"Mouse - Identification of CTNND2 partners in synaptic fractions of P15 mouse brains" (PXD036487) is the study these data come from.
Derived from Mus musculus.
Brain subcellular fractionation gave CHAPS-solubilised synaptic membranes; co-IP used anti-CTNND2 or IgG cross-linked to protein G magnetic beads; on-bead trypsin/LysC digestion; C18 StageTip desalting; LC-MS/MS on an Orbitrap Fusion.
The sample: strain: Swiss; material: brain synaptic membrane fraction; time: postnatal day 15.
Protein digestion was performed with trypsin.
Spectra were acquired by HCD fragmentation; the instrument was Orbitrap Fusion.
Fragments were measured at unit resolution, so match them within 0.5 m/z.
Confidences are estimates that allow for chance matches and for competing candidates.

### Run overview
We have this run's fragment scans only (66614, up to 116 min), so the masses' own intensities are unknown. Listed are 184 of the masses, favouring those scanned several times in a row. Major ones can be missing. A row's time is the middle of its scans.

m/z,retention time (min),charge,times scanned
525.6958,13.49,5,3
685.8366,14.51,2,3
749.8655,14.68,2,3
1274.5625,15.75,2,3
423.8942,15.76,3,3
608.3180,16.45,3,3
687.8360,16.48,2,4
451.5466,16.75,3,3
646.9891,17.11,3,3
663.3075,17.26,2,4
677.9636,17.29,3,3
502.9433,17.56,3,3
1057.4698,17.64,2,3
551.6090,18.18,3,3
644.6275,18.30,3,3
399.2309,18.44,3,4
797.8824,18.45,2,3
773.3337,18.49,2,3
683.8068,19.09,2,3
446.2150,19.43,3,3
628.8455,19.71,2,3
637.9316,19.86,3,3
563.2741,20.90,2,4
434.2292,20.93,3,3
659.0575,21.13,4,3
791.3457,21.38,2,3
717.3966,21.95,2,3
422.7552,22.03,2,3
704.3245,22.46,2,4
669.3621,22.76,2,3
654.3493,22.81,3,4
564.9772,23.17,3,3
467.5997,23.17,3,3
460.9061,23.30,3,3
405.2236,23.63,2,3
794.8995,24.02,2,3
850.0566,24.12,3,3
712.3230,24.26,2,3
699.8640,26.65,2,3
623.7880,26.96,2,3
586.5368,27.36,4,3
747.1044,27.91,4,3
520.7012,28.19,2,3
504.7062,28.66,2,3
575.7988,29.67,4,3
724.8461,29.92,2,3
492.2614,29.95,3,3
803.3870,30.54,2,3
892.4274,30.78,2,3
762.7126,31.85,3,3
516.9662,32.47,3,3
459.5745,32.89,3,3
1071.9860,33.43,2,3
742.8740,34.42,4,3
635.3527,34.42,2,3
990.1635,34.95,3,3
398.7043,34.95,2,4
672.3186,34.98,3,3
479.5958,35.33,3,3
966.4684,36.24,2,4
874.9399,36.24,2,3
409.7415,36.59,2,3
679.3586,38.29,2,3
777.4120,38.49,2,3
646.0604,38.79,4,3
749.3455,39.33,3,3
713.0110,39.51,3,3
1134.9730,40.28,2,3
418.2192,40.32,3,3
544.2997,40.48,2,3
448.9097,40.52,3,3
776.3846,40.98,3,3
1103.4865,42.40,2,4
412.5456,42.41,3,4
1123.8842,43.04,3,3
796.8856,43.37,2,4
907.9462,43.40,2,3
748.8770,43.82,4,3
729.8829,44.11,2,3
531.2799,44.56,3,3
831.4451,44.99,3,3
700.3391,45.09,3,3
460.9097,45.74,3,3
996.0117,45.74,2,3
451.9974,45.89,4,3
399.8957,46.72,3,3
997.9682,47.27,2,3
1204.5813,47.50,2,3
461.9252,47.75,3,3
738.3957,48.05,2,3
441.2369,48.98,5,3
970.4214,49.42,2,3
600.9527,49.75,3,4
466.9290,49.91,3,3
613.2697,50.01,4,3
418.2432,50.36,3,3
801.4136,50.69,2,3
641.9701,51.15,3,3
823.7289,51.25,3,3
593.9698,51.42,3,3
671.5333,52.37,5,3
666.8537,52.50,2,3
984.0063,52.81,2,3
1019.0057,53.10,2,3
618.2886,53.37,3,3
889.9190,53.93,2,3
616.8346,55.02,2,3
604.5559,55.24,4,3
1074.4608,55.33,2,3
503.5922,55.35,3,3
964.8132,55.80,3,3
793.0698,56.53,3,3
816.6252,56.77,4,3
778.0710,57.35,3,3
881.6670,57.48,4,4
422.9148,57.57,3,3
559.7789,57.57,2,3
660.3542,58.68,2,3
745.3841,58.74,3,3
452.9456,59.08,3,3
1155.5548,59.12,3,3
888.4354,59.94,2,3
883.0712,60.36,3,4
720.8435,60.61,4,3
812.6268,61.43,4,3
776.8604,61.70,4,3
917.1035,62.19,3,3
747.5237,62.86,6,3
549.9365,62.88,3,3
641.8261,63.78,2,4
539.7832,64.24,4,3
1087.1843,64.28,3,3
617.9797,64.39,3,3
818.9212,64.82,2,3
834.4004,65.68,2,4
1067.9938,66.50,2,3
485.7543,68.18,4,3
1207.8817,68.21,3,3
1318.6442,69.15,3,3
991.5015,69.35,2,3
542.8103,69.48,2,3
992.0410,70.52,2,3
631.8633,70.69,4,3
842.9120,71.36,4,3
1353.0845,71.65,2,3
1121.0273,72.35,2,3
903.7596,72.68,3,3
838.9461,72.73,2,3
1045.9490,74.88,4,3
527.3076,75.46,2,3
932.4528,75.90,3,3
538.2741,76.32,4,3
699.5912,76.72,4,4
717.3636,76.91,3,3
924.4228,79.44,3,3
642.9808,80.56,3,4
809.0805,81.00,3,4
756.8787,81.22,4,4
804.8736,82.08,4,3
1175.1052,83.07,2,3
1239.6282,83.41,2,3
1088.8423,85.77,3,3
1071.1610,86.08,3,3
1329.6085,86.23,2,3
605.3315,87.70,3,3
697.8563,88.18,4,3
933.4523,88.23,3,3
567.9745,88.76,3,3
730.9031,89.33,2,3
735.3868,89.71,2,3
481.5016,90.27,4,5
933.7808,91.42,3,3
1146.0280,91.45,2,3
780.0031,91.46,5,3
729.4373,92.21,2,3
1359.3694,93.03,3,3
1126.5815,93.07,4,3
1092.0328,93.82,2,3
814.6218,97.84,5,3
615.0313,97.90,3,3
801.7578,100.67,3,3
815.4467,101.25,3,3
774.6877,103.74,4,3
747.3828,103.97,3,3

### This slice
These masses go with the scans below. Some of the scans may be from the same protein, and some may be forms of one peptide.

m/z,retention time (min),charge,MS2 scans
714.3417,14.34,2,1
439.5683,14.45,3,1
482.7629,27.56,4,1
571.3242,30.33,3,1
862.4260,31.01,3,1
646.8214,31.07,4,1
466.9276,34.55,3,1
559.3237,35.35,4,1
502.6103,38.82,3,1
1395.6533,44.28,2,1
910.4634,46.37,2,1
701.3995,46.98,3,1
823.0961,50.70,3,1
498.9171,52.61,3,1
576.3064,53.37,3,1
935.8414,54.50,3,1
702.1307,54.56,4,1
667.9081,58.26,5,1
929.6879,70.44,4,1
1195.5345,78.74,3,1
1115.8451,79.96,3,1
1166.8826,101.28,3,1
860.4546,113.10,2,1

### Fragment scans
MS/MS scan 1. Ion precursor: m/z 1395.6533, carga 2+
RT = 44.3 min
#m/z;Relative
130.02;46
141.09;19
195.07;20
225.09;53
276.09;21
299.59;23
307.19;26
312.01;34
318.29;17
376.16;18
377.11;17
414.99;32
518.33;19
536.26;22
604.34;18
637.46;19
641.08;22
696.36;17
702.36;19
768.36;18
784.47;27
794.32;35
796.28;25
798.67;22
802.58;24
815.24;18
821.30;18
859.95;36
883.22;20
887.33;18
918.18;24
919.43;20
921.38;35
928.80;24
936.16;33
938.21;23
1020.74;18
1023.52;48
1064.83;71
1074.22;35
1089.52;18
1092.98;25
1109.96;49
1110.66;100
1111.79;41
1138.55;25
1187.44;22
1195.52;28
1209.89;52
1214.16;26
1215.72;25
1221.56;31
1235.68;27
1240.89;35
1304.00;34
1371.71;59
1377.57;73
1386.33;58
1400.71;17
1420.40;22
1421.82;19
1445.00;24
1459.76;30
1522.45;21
Matches:
#1 SHSTGGLQDTGNQSPLVSPSAMSSSATGK selected as M+1 | more likely than not
#2 SHSTGGLQDTGN(+0.98)QSPLVSPSAMSSSATGK | less likely
A deamidated peptide is hard to tell from a heavier isotope of the unmodified one.
From: Neuron navigator 3 (Nav3, Q80TN7), if the peptide is right
Ions assigned, assuming the first:
| m/z | ion |
|---|---|
| 376.16 | y4+ |
| 637.46 | y7+ |
| 1023.52 | y11+ |
| 1110.66 | y12+ |
| 1209.89 | y13+ |
| 225.09 | b2+ |
| 312.01 | b3+ |
| 883.22 | b9+ |
| 1138.55 | b12-NH3+ |
| 768.36 | y8+ or b8+ |
| 1386.33 | parent-H2O++ |
| 1111.79 | y12+ iso1 |

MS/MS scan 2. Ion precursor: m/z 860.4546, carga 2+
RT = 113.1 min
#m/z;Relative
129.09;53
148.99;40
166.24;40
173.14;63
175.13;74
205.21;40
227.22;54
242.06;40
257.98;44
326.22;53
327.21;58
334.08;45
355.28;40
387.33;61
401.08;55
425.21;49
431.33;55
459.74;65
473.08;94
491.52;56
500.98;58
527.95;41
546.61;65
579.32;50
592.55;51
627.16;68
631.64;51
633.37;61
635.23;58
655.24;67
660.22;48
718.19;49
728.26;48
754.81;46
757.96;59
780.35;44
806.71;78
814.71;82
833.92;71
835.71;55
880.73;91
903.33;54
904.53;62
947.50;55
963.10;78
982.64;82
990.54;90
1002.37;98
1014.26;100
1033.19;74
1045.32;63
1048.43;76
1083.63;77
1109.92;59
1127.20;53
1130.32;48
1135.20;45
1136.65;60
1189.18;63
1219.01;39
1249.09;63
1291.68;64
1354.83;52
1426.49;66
Matches: no confident match

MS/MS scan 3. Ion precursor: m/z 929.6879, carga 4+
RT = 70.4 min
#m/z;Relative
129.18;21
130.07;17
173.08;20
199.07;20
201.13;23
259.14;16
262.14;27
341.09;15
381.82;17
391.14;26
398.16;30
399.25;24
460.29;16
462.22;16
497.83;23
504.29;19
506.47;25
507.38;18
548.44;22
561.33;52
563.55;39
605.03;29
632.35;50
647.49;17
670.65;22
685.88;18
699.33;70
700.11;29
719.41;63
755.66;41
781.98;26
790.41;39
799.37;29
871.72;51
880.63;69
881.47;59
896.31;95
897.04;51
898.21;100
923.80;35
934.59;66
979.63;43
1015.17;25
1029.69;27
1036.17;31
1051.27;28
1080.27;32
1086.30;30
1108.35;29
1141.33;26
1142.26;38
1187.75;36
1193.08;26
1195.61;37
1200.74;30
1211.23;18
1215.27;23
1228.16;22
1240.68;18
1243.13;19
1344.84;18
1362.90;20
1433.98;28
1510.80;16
Matches:
#1 RGLTHTSSTAITNGLSLGSSESSEFSEEMSAGLESR | almost certain
From: Ras-specific guanine nucleotide-releasing factor RalGPS1 (Ralgps1, A2AR50)
Ions assigned:
| m/z | ion |
|---|---|
| 262.14 | y2+ |
| 391.14 | y3+ |
| 504.29 | y4+ |
| 561.33 | y5+ |
| 632.35 | y6+ |
| 719.41 | y7+ |
| 979.63 | y9+ |
| 1195.61 | y11+ |
| 563.55 | b11++ |
| 699.33 | b14++ |
| 1510.80 | b15+ |
| 799.37 | b16++ |
| 1036.17 | b21++ |
| 1187.75 | b24++ |
| 1433.98 | b28++ |
| 129.18 | a1+ |

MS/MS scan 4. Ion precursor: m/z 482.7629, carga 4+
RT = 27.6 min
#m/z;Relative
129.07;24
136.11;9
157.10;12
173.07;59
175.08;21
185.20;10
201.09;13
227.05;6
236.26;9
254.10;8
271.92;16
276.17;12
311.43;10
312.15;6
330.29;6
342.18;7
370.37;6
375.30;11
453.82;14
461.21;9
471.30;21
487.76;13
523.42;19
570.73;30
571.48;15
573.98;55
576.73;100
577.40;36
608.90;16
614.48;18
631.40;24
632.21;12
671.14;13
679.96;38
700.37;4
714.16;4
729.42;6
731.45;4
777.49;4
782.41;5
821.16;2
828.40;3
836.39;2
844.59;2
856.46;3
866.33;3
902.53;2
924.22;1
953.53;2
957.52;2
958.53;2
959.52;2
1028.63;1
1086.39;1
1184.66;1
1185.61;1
Matches:
#1 SLNRVPDTATSRDVIQR | almost certain
From: Neuron navigator 3 (Nav3, Q80TN7)
Ions assigned:
| m/z | ion |
|---|---|
| 175.08 | y1+ |
| 487.76 | y8++ |
| 523.42 | y9++ |
| 573.98 | y10++ |
| 631.40 | y11++ |
| 679.96 | y12++ |
| 453.82 | y12+++ |
| 729.42 | y13++ |
| 576.73 | y15+++ |
| 614.48 | y16+++ |
| 201.09 | b2+ |
| 471.30 | b4+ |
| 236.26 | b4++ |
| 782.41 | b7+ |
| 157.10 | y1-H2O+ |
| 856.46 | y7-NH3+ |
| 671.14 | y12-H2O++ |
| 173.07 | a2+ |

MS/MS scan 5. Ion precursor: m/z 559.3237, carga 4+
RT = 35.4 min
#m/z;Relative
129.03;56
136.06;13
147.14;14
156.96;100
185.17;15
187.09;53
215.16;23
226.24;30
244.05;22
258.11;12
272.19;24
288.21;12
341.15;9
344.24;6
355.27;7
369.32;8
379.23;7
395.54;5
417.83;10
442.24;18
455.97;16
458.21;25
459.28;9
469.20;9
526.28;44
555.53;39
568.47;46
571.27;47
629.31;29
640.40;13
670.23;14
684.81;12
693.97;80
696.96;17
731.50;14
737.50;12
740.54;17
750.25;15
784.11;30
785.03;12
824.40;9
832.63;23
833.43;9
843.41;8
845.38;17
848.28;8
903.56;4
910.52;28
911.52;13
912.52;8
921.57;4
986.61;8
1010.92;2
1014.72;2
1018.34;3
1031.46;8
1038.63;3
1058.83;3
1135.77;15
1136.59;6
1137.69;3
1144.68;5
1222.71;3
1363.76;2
Matches:
#1 KESLIPSSSGIPKPGSKVPTPK | almost certain
From: Neuron navigator 3 (Nav3, Q80TN7)
Ions assigned:
| m/z | ion |
|---|---|
| 147.14 | y1+ |
| 244.05 | y2+ |
| 442.24 | y4+ |
| 910.52 | y9+ |
| 455.97 | y9++ |
| 1038.63 | y10+ |
| 1135.77 | y11+ |
| 568.47 | y11++ |
| 740.54 | y15++ |
| 784.11 | y16++ |
| 832.63 | y17++ |
| 258.11 | b2+ |
| 458.21 | b4+ |
| 571.27 | b5+ |
| 986.61 | b10+ |
| 129.03 | y1-H2O+ |
| 226.24 | y2-H2O+ |
| 824.40 | b8-H2O+ |
| 640.40 | a6+ |
| 696.96 | y14++ or b21+++ |
| 459.28 | b4+ iso1 |
| 911.52 | y9+ iso1 |
| 1136.59 | y11+ iso1 |

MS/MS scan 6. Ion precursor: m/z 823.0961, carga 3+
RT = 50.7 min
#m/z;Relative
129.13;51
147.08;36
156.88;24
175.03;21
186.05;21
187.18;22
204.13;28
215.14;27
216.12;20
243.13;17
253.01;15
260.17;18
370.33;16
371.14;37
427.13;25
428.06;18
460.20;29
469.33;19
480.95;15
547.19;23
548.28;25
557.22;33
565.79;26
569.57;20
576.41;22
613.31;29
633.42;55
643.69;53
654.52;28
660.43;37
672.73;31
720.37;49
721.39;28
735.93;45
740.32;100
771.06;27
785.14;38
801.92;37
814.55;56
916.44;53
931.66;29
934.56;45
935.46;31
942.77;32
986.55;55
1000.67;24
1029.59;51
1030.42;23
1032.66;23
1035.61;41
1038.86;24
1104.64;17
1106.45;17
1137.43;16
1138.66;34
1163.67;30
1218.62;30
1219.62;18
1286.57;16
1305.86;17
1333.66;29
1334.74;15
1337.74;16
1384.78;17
Matches:
#1 KPSGVGASTMITSSGATITSGSATLGK | almost certain
From: Neuron navigator 3 (Nav3, Q80TN7)
Ions assigned:
| m/z | ion |
|---|---|
| 147.08 | y1+ |
| 204.13 | y2+ |
| 576.41 | y6+ |
| 633.42 | y7+ |
| 720.37 | y8+ |
| 934.56 | y10+ |
| 1035.61 | y11+ |
| 1163.67 | y13+ |
| 1337.74 | y15+ |
| 370.33 | b4+ |
| 469.33 | b5+ |
| 916.44 | b10+ |
| 1029.59 | b11+ |
| 565.79 | b12++ |
| 129.13 | y1-H2O+ |
| 187.18 | y2-NH3+ |
| 721.39 | y8+ iso1 |
| 935.46 | y10+ iso1 |
| 1030.42 | b11+ iso1 |

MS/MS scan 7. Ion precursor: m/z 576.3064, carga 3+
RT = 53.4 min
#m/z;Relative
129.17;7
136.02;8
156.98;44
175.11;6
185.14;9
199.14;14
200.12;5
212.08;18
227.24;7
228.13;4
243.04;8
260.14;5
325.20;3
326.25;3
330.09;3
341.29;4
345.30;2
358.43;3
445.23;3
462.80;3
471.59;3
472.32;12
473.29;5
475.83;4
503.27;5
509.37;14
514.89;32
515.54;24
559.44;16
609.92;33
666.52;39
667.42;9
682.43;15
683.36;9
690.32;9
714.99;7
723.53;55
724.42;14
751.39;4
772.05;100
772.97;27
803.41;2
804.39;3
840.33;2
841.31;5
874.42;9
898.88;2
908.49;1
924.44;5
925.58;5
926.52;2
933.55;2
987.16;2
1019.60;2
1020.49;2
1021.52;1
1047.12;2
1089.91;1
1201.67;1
Matches:
#1 AIPNLTSRPSPMTWR | almost certain
From: Neuron navigator 3 (Nav3, Q80TN7)
Ions assigned:
| m/z | ion |
|---|---|
| 175.11 | y1+ |
| 690.32 | y5+ |
| 874.42 | y7+ |
| 559.44 | y9++ |
| 609.92 | y10++ |
| 666.52 | y11++ |
| 723.53 | y12++ |
| 772.05 | y13++ |
| 514.89 | y13+++ |
| 185.14 | b2+ |
| 509.37 | b5+ |
| 475.83 | b9++ |
| 445.23 | y3-NH3+ |
| 156.98 | y1-H2O+ or a2+ |

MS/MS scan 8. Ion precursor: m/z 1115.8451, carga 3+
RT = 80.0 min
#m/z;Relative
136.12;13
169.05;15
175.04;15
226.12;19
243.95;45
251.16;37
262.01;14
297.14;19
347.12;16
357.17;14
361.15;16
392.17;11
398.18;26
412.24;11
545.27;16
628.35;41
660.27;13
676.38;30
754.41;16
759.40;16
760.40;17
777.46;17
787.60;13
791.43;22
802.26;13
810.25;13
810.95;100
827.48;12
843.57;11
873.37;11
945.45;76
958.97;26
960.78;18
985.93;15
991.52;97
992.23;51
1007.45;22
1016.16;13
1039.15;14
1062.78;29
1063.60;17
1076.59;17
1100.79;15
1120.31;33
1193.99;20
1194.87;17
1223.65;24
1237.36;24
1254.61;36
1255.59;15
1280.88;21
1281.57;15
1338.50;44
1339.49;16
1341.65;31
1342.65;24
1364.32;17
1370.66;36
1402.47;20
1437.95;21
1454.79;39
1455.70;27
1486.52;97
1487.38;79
Matches:
#1 SSSIPAQDSSFDLYDDAQLCGSATSLEERPR | highly likely
From: Neuron navigator 3 (Nav3, Q80TN7)
Ions assigned:
| m/z | ion |
|---|---|
| 1062.78 | y19++ |
| 1120.31 | y20++ |
| 1193.99 | y21++ |
| 1237.36 | y22++ |
| 1280.88 | y23++ |
| 1338.50 | y24++ |
| 1402.47 | y25++ |
| 1437.95 | y26++ |
| 958.97 | y26+++ |
| 1486.52 | y27++ |
| 991.52 | y27+++ |
| 262.01 | b3+ |
| 873.37 | b9+ |
| 357.17 | b4-H2O+ |
| 347.12 | a4+ |
| 175.04 | y1+ or b2+ |
| 136.12 | immonium Y |

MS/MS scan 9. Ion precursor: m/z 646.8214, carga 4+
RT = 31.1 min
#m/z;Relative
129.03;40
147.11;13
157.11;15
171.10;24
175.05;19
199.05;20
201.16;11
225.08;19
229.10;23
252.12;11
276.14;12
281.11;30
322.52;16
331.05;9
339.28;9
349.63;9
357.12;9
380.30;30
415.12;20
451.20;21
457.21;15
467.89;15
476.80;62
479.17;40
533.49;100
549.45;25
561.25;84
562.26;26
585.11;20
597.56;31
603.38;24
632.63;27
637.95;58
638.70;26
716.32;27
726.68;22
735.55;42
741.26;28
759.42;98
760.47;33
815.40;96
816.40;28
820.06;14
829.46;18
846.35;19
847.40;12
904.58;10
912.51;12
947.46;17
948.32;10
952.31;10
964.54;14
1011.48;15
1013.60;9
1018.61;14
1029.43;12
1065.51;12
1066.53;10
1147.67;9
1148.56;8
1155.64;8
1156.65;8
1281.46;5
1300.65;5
Matches:
#1 HSATSTMLTVKQPSPATSPTPSSDR | almost certain
From: Neuron navigator 3 (Nav3, Q80TN7)
Ions assigned:
| m/z | ion |
|---|---|
| 175.05 | y1+ |
| 561.25 | y5+ |
| 281.11 | y5++ |
| 759.42 | y7+ |
| 380.30 | y7++ |
| 846.35 | y8+ |
| 947.46 | y9+ |
| 1018.61 | y10+ |
| 225.08 | b2+ |
| 199.05 | b4++ |
| 585.11 | b6+ |
| 716.32 | b7+ |
| 829.46 | b8+ |
| 1029.43 | b10+ |
| 735.55 | b14++ |
| 157.11 | y1-H2O+ |
| 741.26 | y7-H2O+ |
| 1281.46 | y13-H2O+ |
| 912.51 | b9-H2O+ |
| 1011.48 | b10-H2O+ |
| 904.58 | b18-H2O++ |
| 562.26 | y5+ iso1 |
| 760.47 | y7+ iso1 |
| 847.40 | y8+ iso1 |
| 948.32 | y9+ iso1 |

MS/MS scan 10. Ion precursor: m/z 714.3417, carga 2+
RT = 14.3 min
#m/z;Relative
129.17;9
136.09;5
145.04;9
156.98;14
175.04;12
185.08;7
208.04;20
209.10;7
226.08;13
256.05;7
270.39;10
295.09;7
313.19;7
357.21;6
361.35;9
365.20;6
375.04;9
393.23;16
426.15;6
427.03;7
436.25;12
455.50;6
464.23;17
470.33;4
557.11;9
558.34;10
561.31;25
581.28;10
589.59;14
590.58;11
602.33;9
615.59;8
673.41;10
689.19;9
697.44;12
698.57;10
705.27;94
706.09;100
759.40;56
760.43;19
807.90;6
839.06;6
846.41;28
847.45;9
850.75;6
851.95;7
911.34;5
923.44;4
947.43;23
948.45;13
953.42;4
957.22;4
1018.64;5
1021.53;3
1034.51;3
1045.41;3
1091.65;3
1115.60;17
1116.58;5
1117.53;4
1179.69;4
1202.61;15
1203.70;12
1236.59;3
Against scan 9, the neutral mass is about 1156.59 Da lighter. Shared peaks include that scan's y1+, y5+, y7+, y8+, y9+ and y10+.
Matches:
#1 QPSPATSPTPSSDR | almost certain
From: Neuron navigator 3 (Nav3, Q80TN7)
Ions assigned:
| m/z | ion |
|---|---|
| 175.04 | y1+ |
| 561.31 | y5+ |
| 759.40 | y7+ |
| 846.41 | y8+ |
| 947.43 | y9+ |
| 1018.64 | y10+ |
| 1115.60 | y11+ |
| 558.34 | y11++ |
| 1202.61 | y12+ |
| 226.08 | b2+ |
| 313.19 | b3+ |
| 208.04 | b2-H2O+ |
| 295.09 | b3-H2O+ |
| 393.23 | b4-NH3+ |
| 1034.51 | b11-NH3+ |
| 1236.59 | b13-NH3+ |
| 464.23 | y4+ or b5-NH3+ |
| 705.27 | parent-H2O++ |
| 760.43 | y7+ iso1 |
| 847.45 | y8+ iso1 |
| 948.45 | y9+ iso1 |
| 1116.58 | y11+ iso1 |
| 1203.70 | y12+ iso1 |

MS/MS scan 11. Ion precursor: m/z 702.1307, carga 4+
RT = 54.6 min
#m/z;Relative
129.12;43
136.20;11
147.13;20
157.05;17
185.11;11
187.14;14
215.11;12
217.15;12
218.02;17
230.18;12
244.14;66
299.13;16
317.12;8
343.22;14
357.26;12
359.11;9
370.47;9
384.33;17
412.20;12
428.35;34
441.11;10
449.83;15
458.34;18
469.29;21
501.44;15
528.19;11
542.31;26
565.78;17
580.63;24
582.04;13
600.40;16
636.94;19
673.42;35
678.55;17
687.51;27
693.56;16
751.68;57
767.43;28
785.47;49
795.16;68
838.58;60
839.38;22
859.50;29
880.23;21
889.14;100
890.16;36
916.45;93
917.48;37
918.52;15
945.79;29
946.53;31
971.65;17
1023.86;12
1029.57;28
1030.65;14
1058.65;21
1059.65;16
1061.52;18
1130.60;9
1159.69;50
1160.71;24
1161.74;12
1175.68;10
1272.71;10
Compared with scan 6, this peptide measures about 338.23 Da heavier. The peaks in common include that scan's b5+, b10+, b11+, b12++ and y1+. Shifted by that mass: scan 6's y2+ to 542.31 (y5+ here), y7+ to 971.65 (y10+ here), y8+ to 1058.65 (y11+ here).
Matches:
#1 KPSGVGASTMITSSGATITSGSATLGKIPK | almost certain
From: Neuron navigator 3 (Nav3, Q80TN7)
Ions assigned:
| m/z | ion |
|---|---|
| 147.13 | y1+ |
| 244.14 | y2+ |
| 357.26 | y3+ |
| 542.31 | y5+ |
| 971.65 | y10+ |
| 1058.65 | y11+ |
| 1159.69 | y12+ |
| 636.94 | y13++ |
| 687.51 | y14++ |
| 751.68 | y16++ |
| 501.44 | y16+++ |
| 795.16 | y17++ |
| 838.58 | y18++ |
| 889.14 | y19++ |
| 945.79 | y20++ |
| 1061.52 | y22++ |
| 157.05 | b3++ |
| 469.29 | b5+ |
| 299.13 | b7++ |
| 785.47 | b9+ |
| 916.45 | b10+ |
| 1029.57 | b11+ |
| 1130.60 | b12+ |
| 565.78 | b12++ |
| 946.53 | b21++ |
| 129.12 | y1-H2O+ |
| 767.43 | b17++ or b9-H2O+ |
| 1272.71 | y13+ or b28-H2O++ |
| 917.48 | b10+ iso1 |
| 1030.65 | b11+ iso1 |
| 1059.65 | y11+ iso1 |
| 1160.71 | y12+ iso1 |

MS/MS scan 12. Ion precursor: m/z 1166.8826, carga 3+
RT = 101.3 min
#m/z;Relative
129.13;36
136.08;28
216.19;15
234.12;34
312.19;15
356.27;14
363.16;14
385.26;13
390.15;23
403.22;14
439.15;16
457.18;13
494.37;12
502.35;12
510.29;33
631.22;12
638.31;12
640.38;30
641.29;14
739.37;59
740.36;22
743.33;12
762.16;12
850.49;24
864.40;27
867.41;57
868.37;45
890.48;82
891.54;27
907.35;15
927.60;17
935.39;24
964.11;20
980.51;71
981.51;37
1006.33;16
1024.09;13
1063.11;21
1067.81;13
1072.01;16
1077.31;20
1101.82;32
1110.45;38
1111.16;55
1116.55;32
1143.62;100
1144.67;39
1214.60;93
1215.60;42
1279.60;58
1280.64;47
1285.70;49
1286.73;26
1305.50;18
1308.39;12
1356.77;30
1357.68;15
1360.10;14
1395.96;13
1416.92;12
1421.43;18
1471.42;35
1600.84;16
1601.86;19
Matches:
#1 KSPLTICFPEYPGSNTYEDAAAYIQTQFESK | almost certain
From: Guanine nucleotide-binding protein G(o) subunit alpha (Gnao1, P18872)
Ions assigned:
| m/z | ion |
|---|---|
| 234.12 | y2+ |
| 363.16 | y3+ |
| 510.29 | y4+ |
| 638.31 | y5+ |
| 739.37 | y6+ |
| 867.41 | y7+ |
| 980.51 | y8+ |
| 1143.62 | y9+ |
| 1214.60 | y10+ |
| 1285.70 | y11+ |
| 1356.77 | y12+ |
| 1600.84 | y14+ |
| 1110.45 | y20++ |
| 1305.50 | y23++ |
| 216.19 | b2+ |
| 640.38 | b6+ |
| 743.33 | b7+ |
| 890.48 | b8+ |
| 494.37 | b9++ |
| 1116.55 | b10+ |
| 1279.60 | b11+ |
| 1072.01 | b19++ |
| 129.13 | y1-H2O+ |
| 850.49 | y7-NH3+ |
| 1063.11 | b19-H2O++ |
| 136.08 | immonium Y |
| 641.29 | b6+ iso1 |
| 740.36 | y6+ iso1 |
| 891.54 | b8+ iso1 |
| 981.51 | y8+ iso1 |
| 1144.67 | y9+ iso1 |
| 1215.60 | y10+ iso1 |
| 1280.64 | b11+ iso1 |
| 1286.73 | y11+ iso1 |
| 1357.68 | y12+ iso1 |
| 1601.86 | y14+ iso1 |

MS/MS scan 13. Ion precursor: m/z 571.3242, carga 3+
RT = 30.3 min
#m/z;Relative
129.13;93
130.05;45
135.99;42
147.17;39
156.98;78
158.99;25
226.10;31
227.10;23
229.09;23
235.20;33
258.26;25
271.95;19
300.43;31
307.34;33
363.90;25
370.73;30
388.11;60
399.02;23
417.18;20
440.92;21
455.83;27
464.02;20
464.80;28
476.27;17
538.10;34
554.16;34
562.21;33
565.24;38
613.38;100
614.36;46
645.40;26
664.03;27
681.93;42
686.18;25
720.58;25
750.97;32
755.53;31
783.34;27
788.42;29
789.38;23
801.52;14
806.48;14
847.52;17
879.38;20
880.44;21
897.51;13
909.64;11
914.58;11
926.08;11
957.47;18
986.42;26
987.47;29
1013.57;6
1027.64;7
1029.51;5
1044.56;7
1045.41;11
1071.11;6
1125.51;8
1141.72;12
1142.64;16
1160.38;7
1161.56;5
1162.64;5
Compared with scan 5, this peptide measures about 522.31 Da lighter. The peaks in common include that scan's b2+, b10+ and y1+. Shifted by that mass, divided by the ion's charge: scan 5's y9+ to 388.11 (y4+ here), y11+ to 613.38 (y6+ here), y11++ to 307.34 (y6++ here).
Matches:
#1 KESLIPSSSGIPKPGSK | almost certain
From: Neuron navigator 3 (Nav3, Q80TN7)
Ions assigned:
| m/z | ion |
|---|---|
| 147.17 | y1+ |
| 388.11 | y4+ |
| 613.38 | y6+ |
| 307.34 | y6++ |
| 363.90 | y7++ |
| 957.47 | y10+ |
| 1044.56 | y11+ |
| 1141.72 | y12+ |
| 258.26 | b2+ |
| 755.53 | b7+ |
| 986.42 | b10+ |
| 129.13 | y1-H2O+ |
| 1027.64 | y11-NH3+ |
| 783.34 | y8+ or b16++ |
| 565.24 | parent-H2O+++ |
| 614.36 | y6+ iso1 |

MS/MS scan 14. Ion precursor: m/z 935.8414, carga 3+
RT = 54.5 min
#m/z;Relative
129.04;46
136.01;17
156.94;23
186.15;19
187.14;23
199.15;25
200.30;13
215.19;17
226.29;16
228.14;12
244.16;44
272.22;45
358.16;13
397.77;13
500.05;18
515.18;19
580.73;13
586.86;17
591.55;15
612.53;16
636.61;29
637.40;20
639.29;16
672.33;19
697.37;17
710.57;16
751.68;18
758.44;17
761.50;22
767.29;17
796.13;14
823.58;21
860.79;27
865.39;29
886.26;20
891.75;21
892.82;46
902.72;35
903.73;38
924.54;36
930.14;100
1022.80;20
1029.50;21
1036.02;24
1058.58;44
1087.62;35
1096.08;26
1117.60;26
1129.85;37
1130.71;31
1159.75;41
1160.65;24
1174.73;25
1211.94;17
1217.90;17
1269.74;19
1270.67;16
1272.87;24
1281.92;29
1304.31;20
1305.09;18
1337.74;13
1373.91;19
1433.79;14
Same neutral mass as scan 11, at another charge and at about the same time. The peaks in common include that scan's b11+, y2+, y11+, y12+ and y16++.
Matches:
#1 KPSGVGASTMITSSGATITSGSATLGKIPK | highly likely
From: Neuron navigator 3 (Nav3, Q80TN7)
Ions assigned:
| m/z | ion |
|---|---|
| 244.16 | y2+ |
| 1058.58 | y11+ |
| 1159.75 | y12+ |
| 1272.87 | y13+ |
| 1373.91 | y14+ |
| 751.68 | y16++ |
| 1029.50 | b11+ |
| 129.04 | y1-H2O+ |
| 758.44 | b17-H2O++ |
| 226.29 | b2+ or y2-H2O+ |
| 767.29 | b17++ or b9-H2O+ |
| 1281.92 | b28++ or y28-H2O++ |
| 930.14 | parent-H2O+++ |
| 1160.65 | y12+ iso1 |

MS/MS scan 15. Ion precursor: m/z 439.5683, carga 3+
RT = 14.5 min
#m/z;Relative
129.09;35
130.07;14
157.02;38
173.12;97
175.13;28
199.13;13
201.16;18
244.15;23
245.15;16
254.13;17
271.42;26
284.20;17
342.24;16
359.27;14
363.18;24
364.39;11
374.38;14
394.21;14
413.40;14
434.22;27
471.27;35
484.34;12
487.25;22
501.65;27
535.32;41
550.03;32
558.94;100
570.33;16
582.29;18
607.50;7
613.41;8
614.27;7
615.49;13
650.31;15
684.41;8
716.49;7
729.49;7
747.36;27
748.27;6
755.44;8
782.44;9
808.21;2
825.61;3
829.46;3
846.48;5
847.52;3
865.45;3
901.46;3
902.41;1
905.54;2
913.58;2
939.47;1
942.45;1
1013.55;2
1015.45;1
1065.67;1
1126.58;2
Against scan 4, this peptide measures about 611.34 Da lighter. Recurring here: that scan's b2+, b4+, b7+ and y1+. Moved by the same mass, divided by the ion's charge: that scan's y12++ to 374.38 (y7++ here).
Matches:
#1 SLNRVPDTATSR | almost certain
From: Neuron navigator 3 (Nav3, Q80TN7)
Ions assigned:
| m/z | ion |
|---|---|
| 175.13 | y1+ |
| 363.18 | y3+ |
| 434.22 | y4+ |
| 535.32 | y5+ |
| 650.31 | y6+ |
| 747.36 | y7+ |
| 374.38 | y7++ |
| 846.48 | y8+ |
| 501.65 | y9++ |
| 558.94 | y10++ |
| 615.49 | y11++ |
| 201.16 | b2+ |
| 471.27 | b4+ |
| 570.33 | b5+ |
| 782.44 | b7+ |
| 157.02 | y1-H2O+ |
| 244.15 | y2-H2O+ |
| 829.46 | y8-NH3+ |
| 550.03 | y10-H2O++ |
| 865.45 | b8-H2O+ |
| 173.12 | a2+ |
| 748.27 | y7+ iso1 |
| 847.52 | y8+ iso1 |

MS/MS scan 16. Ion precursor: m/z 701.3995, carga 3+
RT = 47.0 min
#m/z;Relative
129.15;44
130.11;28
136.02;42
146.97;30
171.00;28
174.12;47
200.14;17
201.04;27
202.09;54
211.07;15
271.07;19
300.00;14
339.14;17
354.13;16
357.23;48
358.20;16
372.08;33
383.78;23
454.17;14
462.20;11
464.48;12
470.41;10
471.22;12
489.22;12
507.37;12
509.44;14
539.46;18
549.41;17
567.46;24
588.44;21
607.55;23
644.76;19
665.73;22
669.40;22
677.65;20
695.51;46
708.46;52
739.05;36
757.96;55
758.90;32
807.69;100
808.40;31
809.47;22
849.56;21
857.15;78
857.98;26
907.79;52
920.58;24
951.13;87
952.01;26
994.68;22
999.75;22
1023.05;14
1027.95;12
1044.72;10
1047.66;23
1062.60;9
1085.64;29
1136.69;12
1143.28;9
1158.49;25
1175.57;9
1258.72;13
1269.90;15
Matches:
#1 NSSTVVVSDKYNLKPIPLK | almost certain
From: Serine/threonine-protein phosphatase 1 regulatory subunit 10 (Ppp1r10, Q80W00)
Ions assigned:
| m/z | ion |
|---|---|
| 146.97 | y1+ |
| 357.23 | y3+ |
| 470.41 | y4+ |
| 567.46 | y5+ |
| 808.40 | y7+ |
| 1085.64 | y9+ |
| 607.55 | y10++ |
| 708.46 | y12++ |
| 757.96 | y13++ |
| 807.69 | y14++ |
| 857.15 | y15++ |
| 907.79 | y16++ |
| 951.13 | y17++ |
| 994.68 | y18++ |
| 202.09 | b2+ |
| 489.22 | b5+ |
| 509.44 | b10++ |
| 129.15 | y1-H2O+ |
| 549.41 | y5-H2O+ |
| 271.07 | b3-H2O+ |
| 372.08 | b4-H2O+ |
| 471.22 | b5-H2O+ |
| 669.40 | b7-H2O+ |
| 174.12 | a2+ |
| 136.02 | immonium Y |
| 358.20 | y3+ iso1 |

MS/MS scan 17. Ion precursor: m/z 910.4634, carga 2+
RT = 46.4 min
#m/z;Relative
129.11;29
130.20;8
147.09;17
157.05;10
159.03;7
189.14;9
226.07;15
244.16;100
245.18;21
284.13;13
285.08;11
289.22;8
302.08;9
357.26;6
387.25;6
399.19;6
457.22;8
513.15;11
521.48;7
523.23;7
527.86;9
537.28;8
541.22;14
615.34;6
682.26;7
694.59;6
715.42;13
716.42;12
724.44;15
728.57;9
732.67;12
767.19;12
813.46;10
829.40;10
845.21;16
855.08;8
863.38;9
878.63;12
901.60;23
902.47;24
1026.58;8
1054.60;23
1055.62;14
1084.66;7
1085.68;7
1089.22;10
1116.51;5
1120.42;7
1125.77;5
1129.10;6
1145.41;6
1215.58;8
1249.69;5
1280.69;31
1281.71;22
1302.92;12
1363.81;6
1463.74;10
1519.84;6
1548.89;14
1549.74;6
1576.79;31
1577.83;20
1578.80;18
Matches:
#1 STLSESMQLDRNTLPK | almost certain
From: Neuron navigator 3 (Nav3, Q80TN7)
Ions assigned:
| m/z | ion |
|---|---|
| 147.09 | y1+ |
| 244.16 | y2+ |
| 357.26 | y3+ |
| 728.57 | y6+ |
| 1084.66 | y9+ |
| 1215.58 | y10+ |
| 1302.92 | y11+ |
| 189.14 | b2+ |
| 302.08 | b3+ |
| 1463.74 | b13+ |
| 1576.79 | b14+ |
| 129.11 | y1-H2O+ |
| 226.07 | y2-H2O+ |
| 284.13 | b3-H2O+ |
| 901.60 | parent-H2O++ |
| 1577.83 | b14+ iso1 |

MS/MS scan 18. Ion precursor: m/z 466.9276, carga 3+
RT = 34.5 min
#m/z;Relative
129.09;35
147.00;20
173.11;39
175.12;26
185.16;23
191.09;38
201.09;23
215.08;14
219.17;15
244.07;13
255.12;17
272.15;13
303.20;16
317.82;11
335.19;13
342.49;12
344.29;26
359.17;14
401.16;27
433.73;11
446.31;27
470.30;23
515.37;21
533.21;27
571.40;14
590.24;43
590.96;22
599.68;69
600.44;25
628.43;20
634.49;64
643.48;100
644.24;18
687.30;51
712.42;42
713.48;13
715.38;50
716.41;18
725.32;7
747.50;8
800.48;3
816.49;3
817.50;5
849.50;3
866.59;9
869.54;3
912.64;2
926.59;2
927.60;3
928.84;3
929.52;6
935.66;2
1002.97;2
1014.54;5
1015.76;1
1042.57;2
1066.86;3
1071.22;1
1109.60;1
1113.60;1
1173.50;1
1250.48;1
Matches:
#1 LSLRIEPGSSSPR | almost certain
From: Ras-specific guanine nucleotide-releasing factor RalGPS1 (Ralgps1, A2AR50)
Ions assigned:
| m/z | ion |
|---|---|
| 175.12 | y1+ |
| 272.15 | y2+ |
| 359.17 | y3+ |
| 446.31 | y4+ |
| 533.21 | y5+ |
| 590.24 | y6+ |
| 687.30 | y7+ |
| 344.29 | y7++ |
| 816.49 | y8+ |
| 929.52 | y9+ |
| 599.68 | y11++ |
| 643.48 | y12++ |
| 201.09 | b2+ |
| 470.30 | b4+ |
| 712.42 | b6+ |
| 866.59 | b8+ |
| 433.73 | b8++ |
| 255.12 | y2-NH3+ |
| 335.19 | y7-H2O++ |
| 590.96 | y11-H2O++ |
| 634.49 | y12-H2O++ |
| 849.50 | b8-NH3+ |
| 1109.60 | b11-H2O+ |
| 173.11 | a2+ |
| 713.48 | b6+ iso1 |

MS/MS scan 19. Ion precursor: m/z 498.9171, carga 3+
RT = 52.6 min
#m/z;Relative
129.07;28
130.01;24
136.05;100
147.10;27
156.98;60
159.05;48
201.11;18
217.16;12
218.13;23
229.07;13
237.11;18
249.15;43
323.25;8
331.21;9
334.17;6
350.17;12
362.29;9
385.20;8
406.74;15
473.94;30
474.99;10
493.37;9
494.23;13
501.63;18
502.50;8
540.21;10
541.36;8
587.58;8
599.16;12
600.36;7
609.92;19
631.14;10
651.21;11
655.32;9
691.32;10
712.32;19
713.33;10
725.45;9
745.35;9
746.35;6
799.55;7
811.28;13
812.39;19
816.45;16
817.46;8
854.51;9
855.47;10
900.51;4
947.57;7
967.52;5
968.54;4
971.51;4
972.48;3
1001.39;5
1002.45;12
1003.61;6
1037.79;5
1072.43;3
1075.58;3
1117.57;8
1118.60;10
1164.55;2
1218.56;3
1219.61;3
Matches:
#1 IYTDWANHYLAK | almost certain
From: Neuron navigator 3 (Nav3, Q80TN7)
Ions assigned:
| m/z | ion |
|---|---|
| 147.10 | y1+ |
| 218.13 | y2+ |
| 331.21 | y3+ |
| 494.23 | y4+ |
| 745.35 | y6+ |
| 816.45 | y7+ |
| 1002.45 | y8+ |
| 1117.57 | y9+ |
| 1218.56 | y10+ |
| 609.92 | y10++ |
| 691.32 | y11++ |
| 1001.39 | b8+ |
| 1164.55 | b9+ |
| 129.07 | y1-H2O+ |
| 201.11 | y2-NH3+ |
| 249.15 | a2+ |
| 350.17 | a3+ |
| 501.63 | y8++ or b8++ |
| 136.05 | immonium Y |
| 159.05 | immonium W |
| 817.46 | y7+ iso1 |
| 1003.61 | y8+ iso1 |

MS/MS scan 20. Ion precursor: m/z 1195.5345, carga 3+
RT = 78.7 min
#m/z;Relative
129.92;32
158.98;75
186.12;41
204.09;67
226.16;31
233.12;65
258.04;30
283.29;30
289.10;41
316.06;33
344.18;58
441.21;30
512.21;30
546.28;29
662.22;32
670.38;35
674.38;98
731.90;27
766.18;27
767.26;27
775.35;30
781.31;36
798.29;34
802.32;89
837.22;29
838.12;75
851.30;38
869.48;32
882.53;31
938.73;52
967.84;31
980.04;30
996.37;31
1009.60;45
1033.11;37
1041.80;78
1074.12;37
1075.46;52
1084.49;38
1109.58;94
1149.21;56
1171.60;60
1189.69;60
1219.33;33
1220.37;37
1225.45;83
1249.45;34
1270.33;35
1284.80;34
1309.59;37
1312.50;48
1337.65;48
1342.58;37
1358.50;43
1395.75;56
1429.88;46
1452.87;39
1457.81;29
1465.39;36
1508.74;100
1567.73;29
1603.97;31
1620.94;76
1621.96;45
Matches:
#1 ASGQPQSAAASGDKAFEDWLN(+0.98)DDLGSYQGAQENR | highly likely
From: ADP-ribosylation factor GTPase-activating protein 1 (Arfgap1, Q9EPJ9)
Ions assigned:
| m/z | ion |
|---|---|
| 289.10 | y2+ |
| 546.28 | y4+ |
| 674.38 | y6+ |
| 802.32 | y7+ |
| 1109.58 | y10+ |
| 1337.65 | y12+ |
| 1452.87 | y13+ |
| 1567.73 | y14+ |
| 1358.50 | y24++ |
| 1429.88 | y26++ |
| 1465.39 | y27++ |
| 1508.74 | y28++ |
| 344.18 | b4+ |
| 441.21 | b5+ |
| 798.29 | b9+ |
| 869.48 | b10+ |
| 1009.60 | b20++ |
| 775.35 | y14-H2O++ |
| 1457.81 | b16-NH3+ |
| 1189.69 | parent-H2O+++ |

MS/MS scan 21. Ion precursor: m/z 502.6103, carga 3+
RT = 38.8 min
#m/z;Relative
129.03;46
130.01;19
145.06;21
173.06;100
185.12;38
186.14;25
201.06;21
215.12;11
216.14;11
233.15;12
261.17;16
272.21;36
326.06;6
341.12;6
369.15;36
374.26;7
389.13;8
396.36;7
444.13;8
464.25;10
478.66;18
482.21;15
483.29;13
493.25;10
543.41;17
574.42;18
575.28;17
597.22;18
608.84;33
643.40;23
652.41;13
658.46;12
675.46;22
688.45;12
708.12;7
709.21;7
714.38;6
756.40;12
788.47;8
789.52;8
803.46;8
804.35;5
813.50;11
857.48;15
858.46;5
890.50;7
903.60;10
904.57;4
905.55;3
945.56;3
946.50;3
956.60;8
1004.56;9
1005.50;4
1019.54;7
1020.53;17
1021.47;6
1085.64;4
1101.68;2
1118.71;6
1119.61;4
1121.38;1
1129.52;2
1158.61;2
Matches:
#1 EAGSSKSTVDGKLVK | highly likely
From: Splicing factor, suppressor of white-apricot homolog (Sfswap, Q3USH5)
Ions assigned:
| m/z | ion |
|---|---|
| 201.06 | b2+ |
| 482.21 | b10++ |
| 1019.54 | b11+ |
| 574.42 | b12++ |
| 129.03 | y1-H2O+ |
| 1129.52 | b12-H2O+ |
| 173.06 | a2+ |

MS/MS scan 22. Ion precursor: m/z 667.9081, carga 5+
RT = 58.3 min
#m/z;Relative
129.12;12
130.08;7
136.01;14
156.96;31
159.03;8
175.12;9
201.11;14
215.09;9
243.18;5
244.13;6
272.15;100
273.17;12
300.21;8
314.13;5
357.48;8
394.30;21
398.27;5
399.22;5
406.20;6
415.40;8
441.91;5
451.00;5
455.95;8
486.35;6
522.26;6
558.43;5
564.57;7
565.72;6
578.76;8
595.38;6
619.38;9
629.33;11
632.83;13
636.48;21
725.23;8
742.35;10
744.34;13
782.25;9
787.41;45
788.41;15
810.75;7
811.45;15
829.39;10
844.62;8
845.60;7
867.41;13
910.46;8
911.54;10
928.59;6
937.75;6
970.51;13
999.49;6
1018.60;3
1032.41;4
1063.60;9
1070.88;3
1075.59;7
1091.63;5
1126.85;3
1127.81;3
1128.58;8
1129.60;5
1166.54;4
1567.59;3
Matches:
#1 SGGGPPNGRGGPGGGGMVGGGGHRPHEGPGGSMGSGHR selected as M+3 | highly likely
From: Serine/threonine-protein phosphatase 1 regulatory subunit 10 (Ppp1r10, Q80W00)
Ions assigned:
| m/z | ion |
|---|---|
| 175.12 | y1+ |
| 999.49 | y11+ |
| 1128.58 | y12+ |
| 1063.60 | y36+++ |
| 725.23 | b18++ |
| 782.25 | b20++ |
| 810.75 | b21++ |
| 156.96 | y1-H2O+ or y2++ |
| 1129.60 | y12+ iso1 |

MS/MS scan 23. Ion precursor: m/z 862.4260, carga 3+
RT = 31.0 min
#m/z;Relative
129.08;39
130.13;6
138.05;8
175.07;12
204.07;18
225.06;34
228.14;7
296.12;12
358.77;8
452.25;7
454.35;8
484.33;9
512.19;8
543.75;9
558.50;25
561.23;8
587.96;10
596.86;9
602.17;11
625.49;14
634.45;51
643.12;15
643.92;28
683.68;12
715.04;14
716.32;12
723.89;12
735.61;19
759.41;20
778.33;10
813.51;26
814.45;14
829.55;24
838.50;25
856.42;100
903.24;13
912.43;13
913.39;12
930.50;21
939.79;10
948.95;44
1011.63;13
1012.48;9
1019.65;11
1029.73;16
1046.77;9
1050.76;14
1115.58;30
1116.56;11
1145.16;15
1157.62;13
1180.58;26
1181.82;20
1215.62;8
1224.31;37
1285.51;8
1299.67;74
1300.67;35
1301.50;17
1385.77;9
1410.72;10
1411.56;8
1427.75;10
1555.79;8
Matches:
#1 HSATSTMLTVKQPSPATSPTPSSDR selected as M+1 | almost certain
From: Neuron navigator 3 (Nav3, Q80TN7)
Ions assigned:
| m/z | ion |
|---|---|
| 175.07 | y1+ |
| 561.23 | y5+ |
| 759.41 | y7+ |
| 1115.58 | y11+ |
| 558.50 | y11++ |
| 602.17 | y12++ |
| 1299.67 | y13+ |
| 1427.75 | y14+ |
| 1555.79 | y15+ |
| 778.33 | y15++ |
| 1145.16 | y22++ |
| 1180.58 | y23++ |
| 1224.31 | y24++ |
| 225.06 | b2+ |
| 296.12 | b3+ |
| 484.33 | b5+ |
| 716.32 | b7+ |
| 358.77 | b7++ |
| 930.50 | b9+ |
| 1157.62 | b11+ |
| 735.61 | b14++ |
| 1410.72 | y14-NH3+ |
| 912.43 | b9-H2O+ |
| 1011.63 | b10-H2O+ |
| 634.45 | b12-H2O++ |
| 856.42 | parent-H2O+++ |
| 1012.48 | b10-H2O+ iso1 |
| 1116.56 | y11+ iso1 |
| 1300.67 | y13+ iso1 |
| 1411.56 | y14-NH3+ iso1 |

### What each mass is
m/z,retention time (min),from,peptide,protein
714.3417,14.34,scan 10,QPSPATSPTPSSDR,Nav3
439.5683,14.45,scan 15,SLNRVPDTATSR,Nav3
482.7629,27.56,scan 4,SLNRVPDTATSRDVIQR,Nav3
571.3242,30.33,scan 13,KESLIPSSSGIPKPGSK,Nav3
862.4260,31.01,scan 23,HSATSTMLTVKQPSPATSPTPSSDR selected as M+1,Nav3
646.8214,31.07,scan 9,HSATSTMLTVKQPSPATSPTPSSDR,Nav3
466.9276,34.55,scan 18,LSLRIEPGSSSPR,Ralgps1
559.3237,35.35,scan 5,KESLIPSSSGIPKPGSKVPTPK,Nav3
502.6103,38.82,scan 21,EAGSSKSTVDGKLVK,Sfswap
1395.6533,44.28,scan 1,SHSTGGLQDTGNQSPLVSPSAMSSSATGK selected as M+1 (uncertain),"Nav3, if the peptide is right"
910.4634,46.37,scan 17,STLSESMQLDRNTLPK,Nav3
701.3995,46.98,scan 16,NSSTVVVSDKYNLKPIPLK,Ppp1r10
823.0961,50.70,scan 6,KPSGVGASTMITSSGATITSGSATLGK,Nav3
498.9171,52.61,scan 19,IYTDWANHYLAK,Nav3
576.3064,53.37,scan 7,AIPNLTSRPSPMTWR,Nav3
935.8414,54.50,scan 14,KPSGVGASTMITSSGATITSGSATLGKIPK,Nav3
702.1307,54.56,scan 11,KPSGVGASTMITSSGATITSGSATLGKIPK,Nav3
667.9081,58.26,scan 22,SGGGPPNGRGGPGGGGMVGGGGHRPHEGPGGSMGSGHR selected as M+3,Ppp1r10
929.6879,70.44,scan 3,RGLTHTSSTAITNGLSLGSSESSEFSEEMSAGLESR,Ralgps1
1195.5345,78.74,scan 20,ASGQPQSAAASGDKAFEDWLN(+0.98)DDLGSYQGAQENR,Arfgap1
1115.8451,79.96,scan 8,SSSIPAQDSSFDLYDDAQLCGSATSLEERPR,Nav3
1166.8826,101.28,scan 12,KSPLTICFPEYPGSNTYEDAAAYIQTQFESK,Gnao1
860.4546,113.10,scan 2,unassigned,-

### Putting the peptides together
- Scans 3 and 18: 2 peptides of Ras-specific guanine nucleotide-releasing factor RalGPS1 (Ralgps1, A2AR50). These scans cover residues 282-294 and 382-417 of its 585 residues.
- Scans 4, 5, 6, 7, 8, 9, 10, 11, 13, 14, 15, 17, 19 and 23: 12 peptides of Neuron navigator 3 (Nav3, Q80TN7). These scans cover residues 82-93, 341-365, 518-539, 730-744, 853-869, 1072-1101, 1411-1426 and 1502-1532 of its 2359 residues. Scan 1 may belong here too.
- Scans 16 and 22: 2 peptides of Serine/threonine-protein phosphatase 1 regulatory subunit 10 (Ppp1r10, Q80W00). These scans cover residues 226-244 and 729-766 of its 888 residues.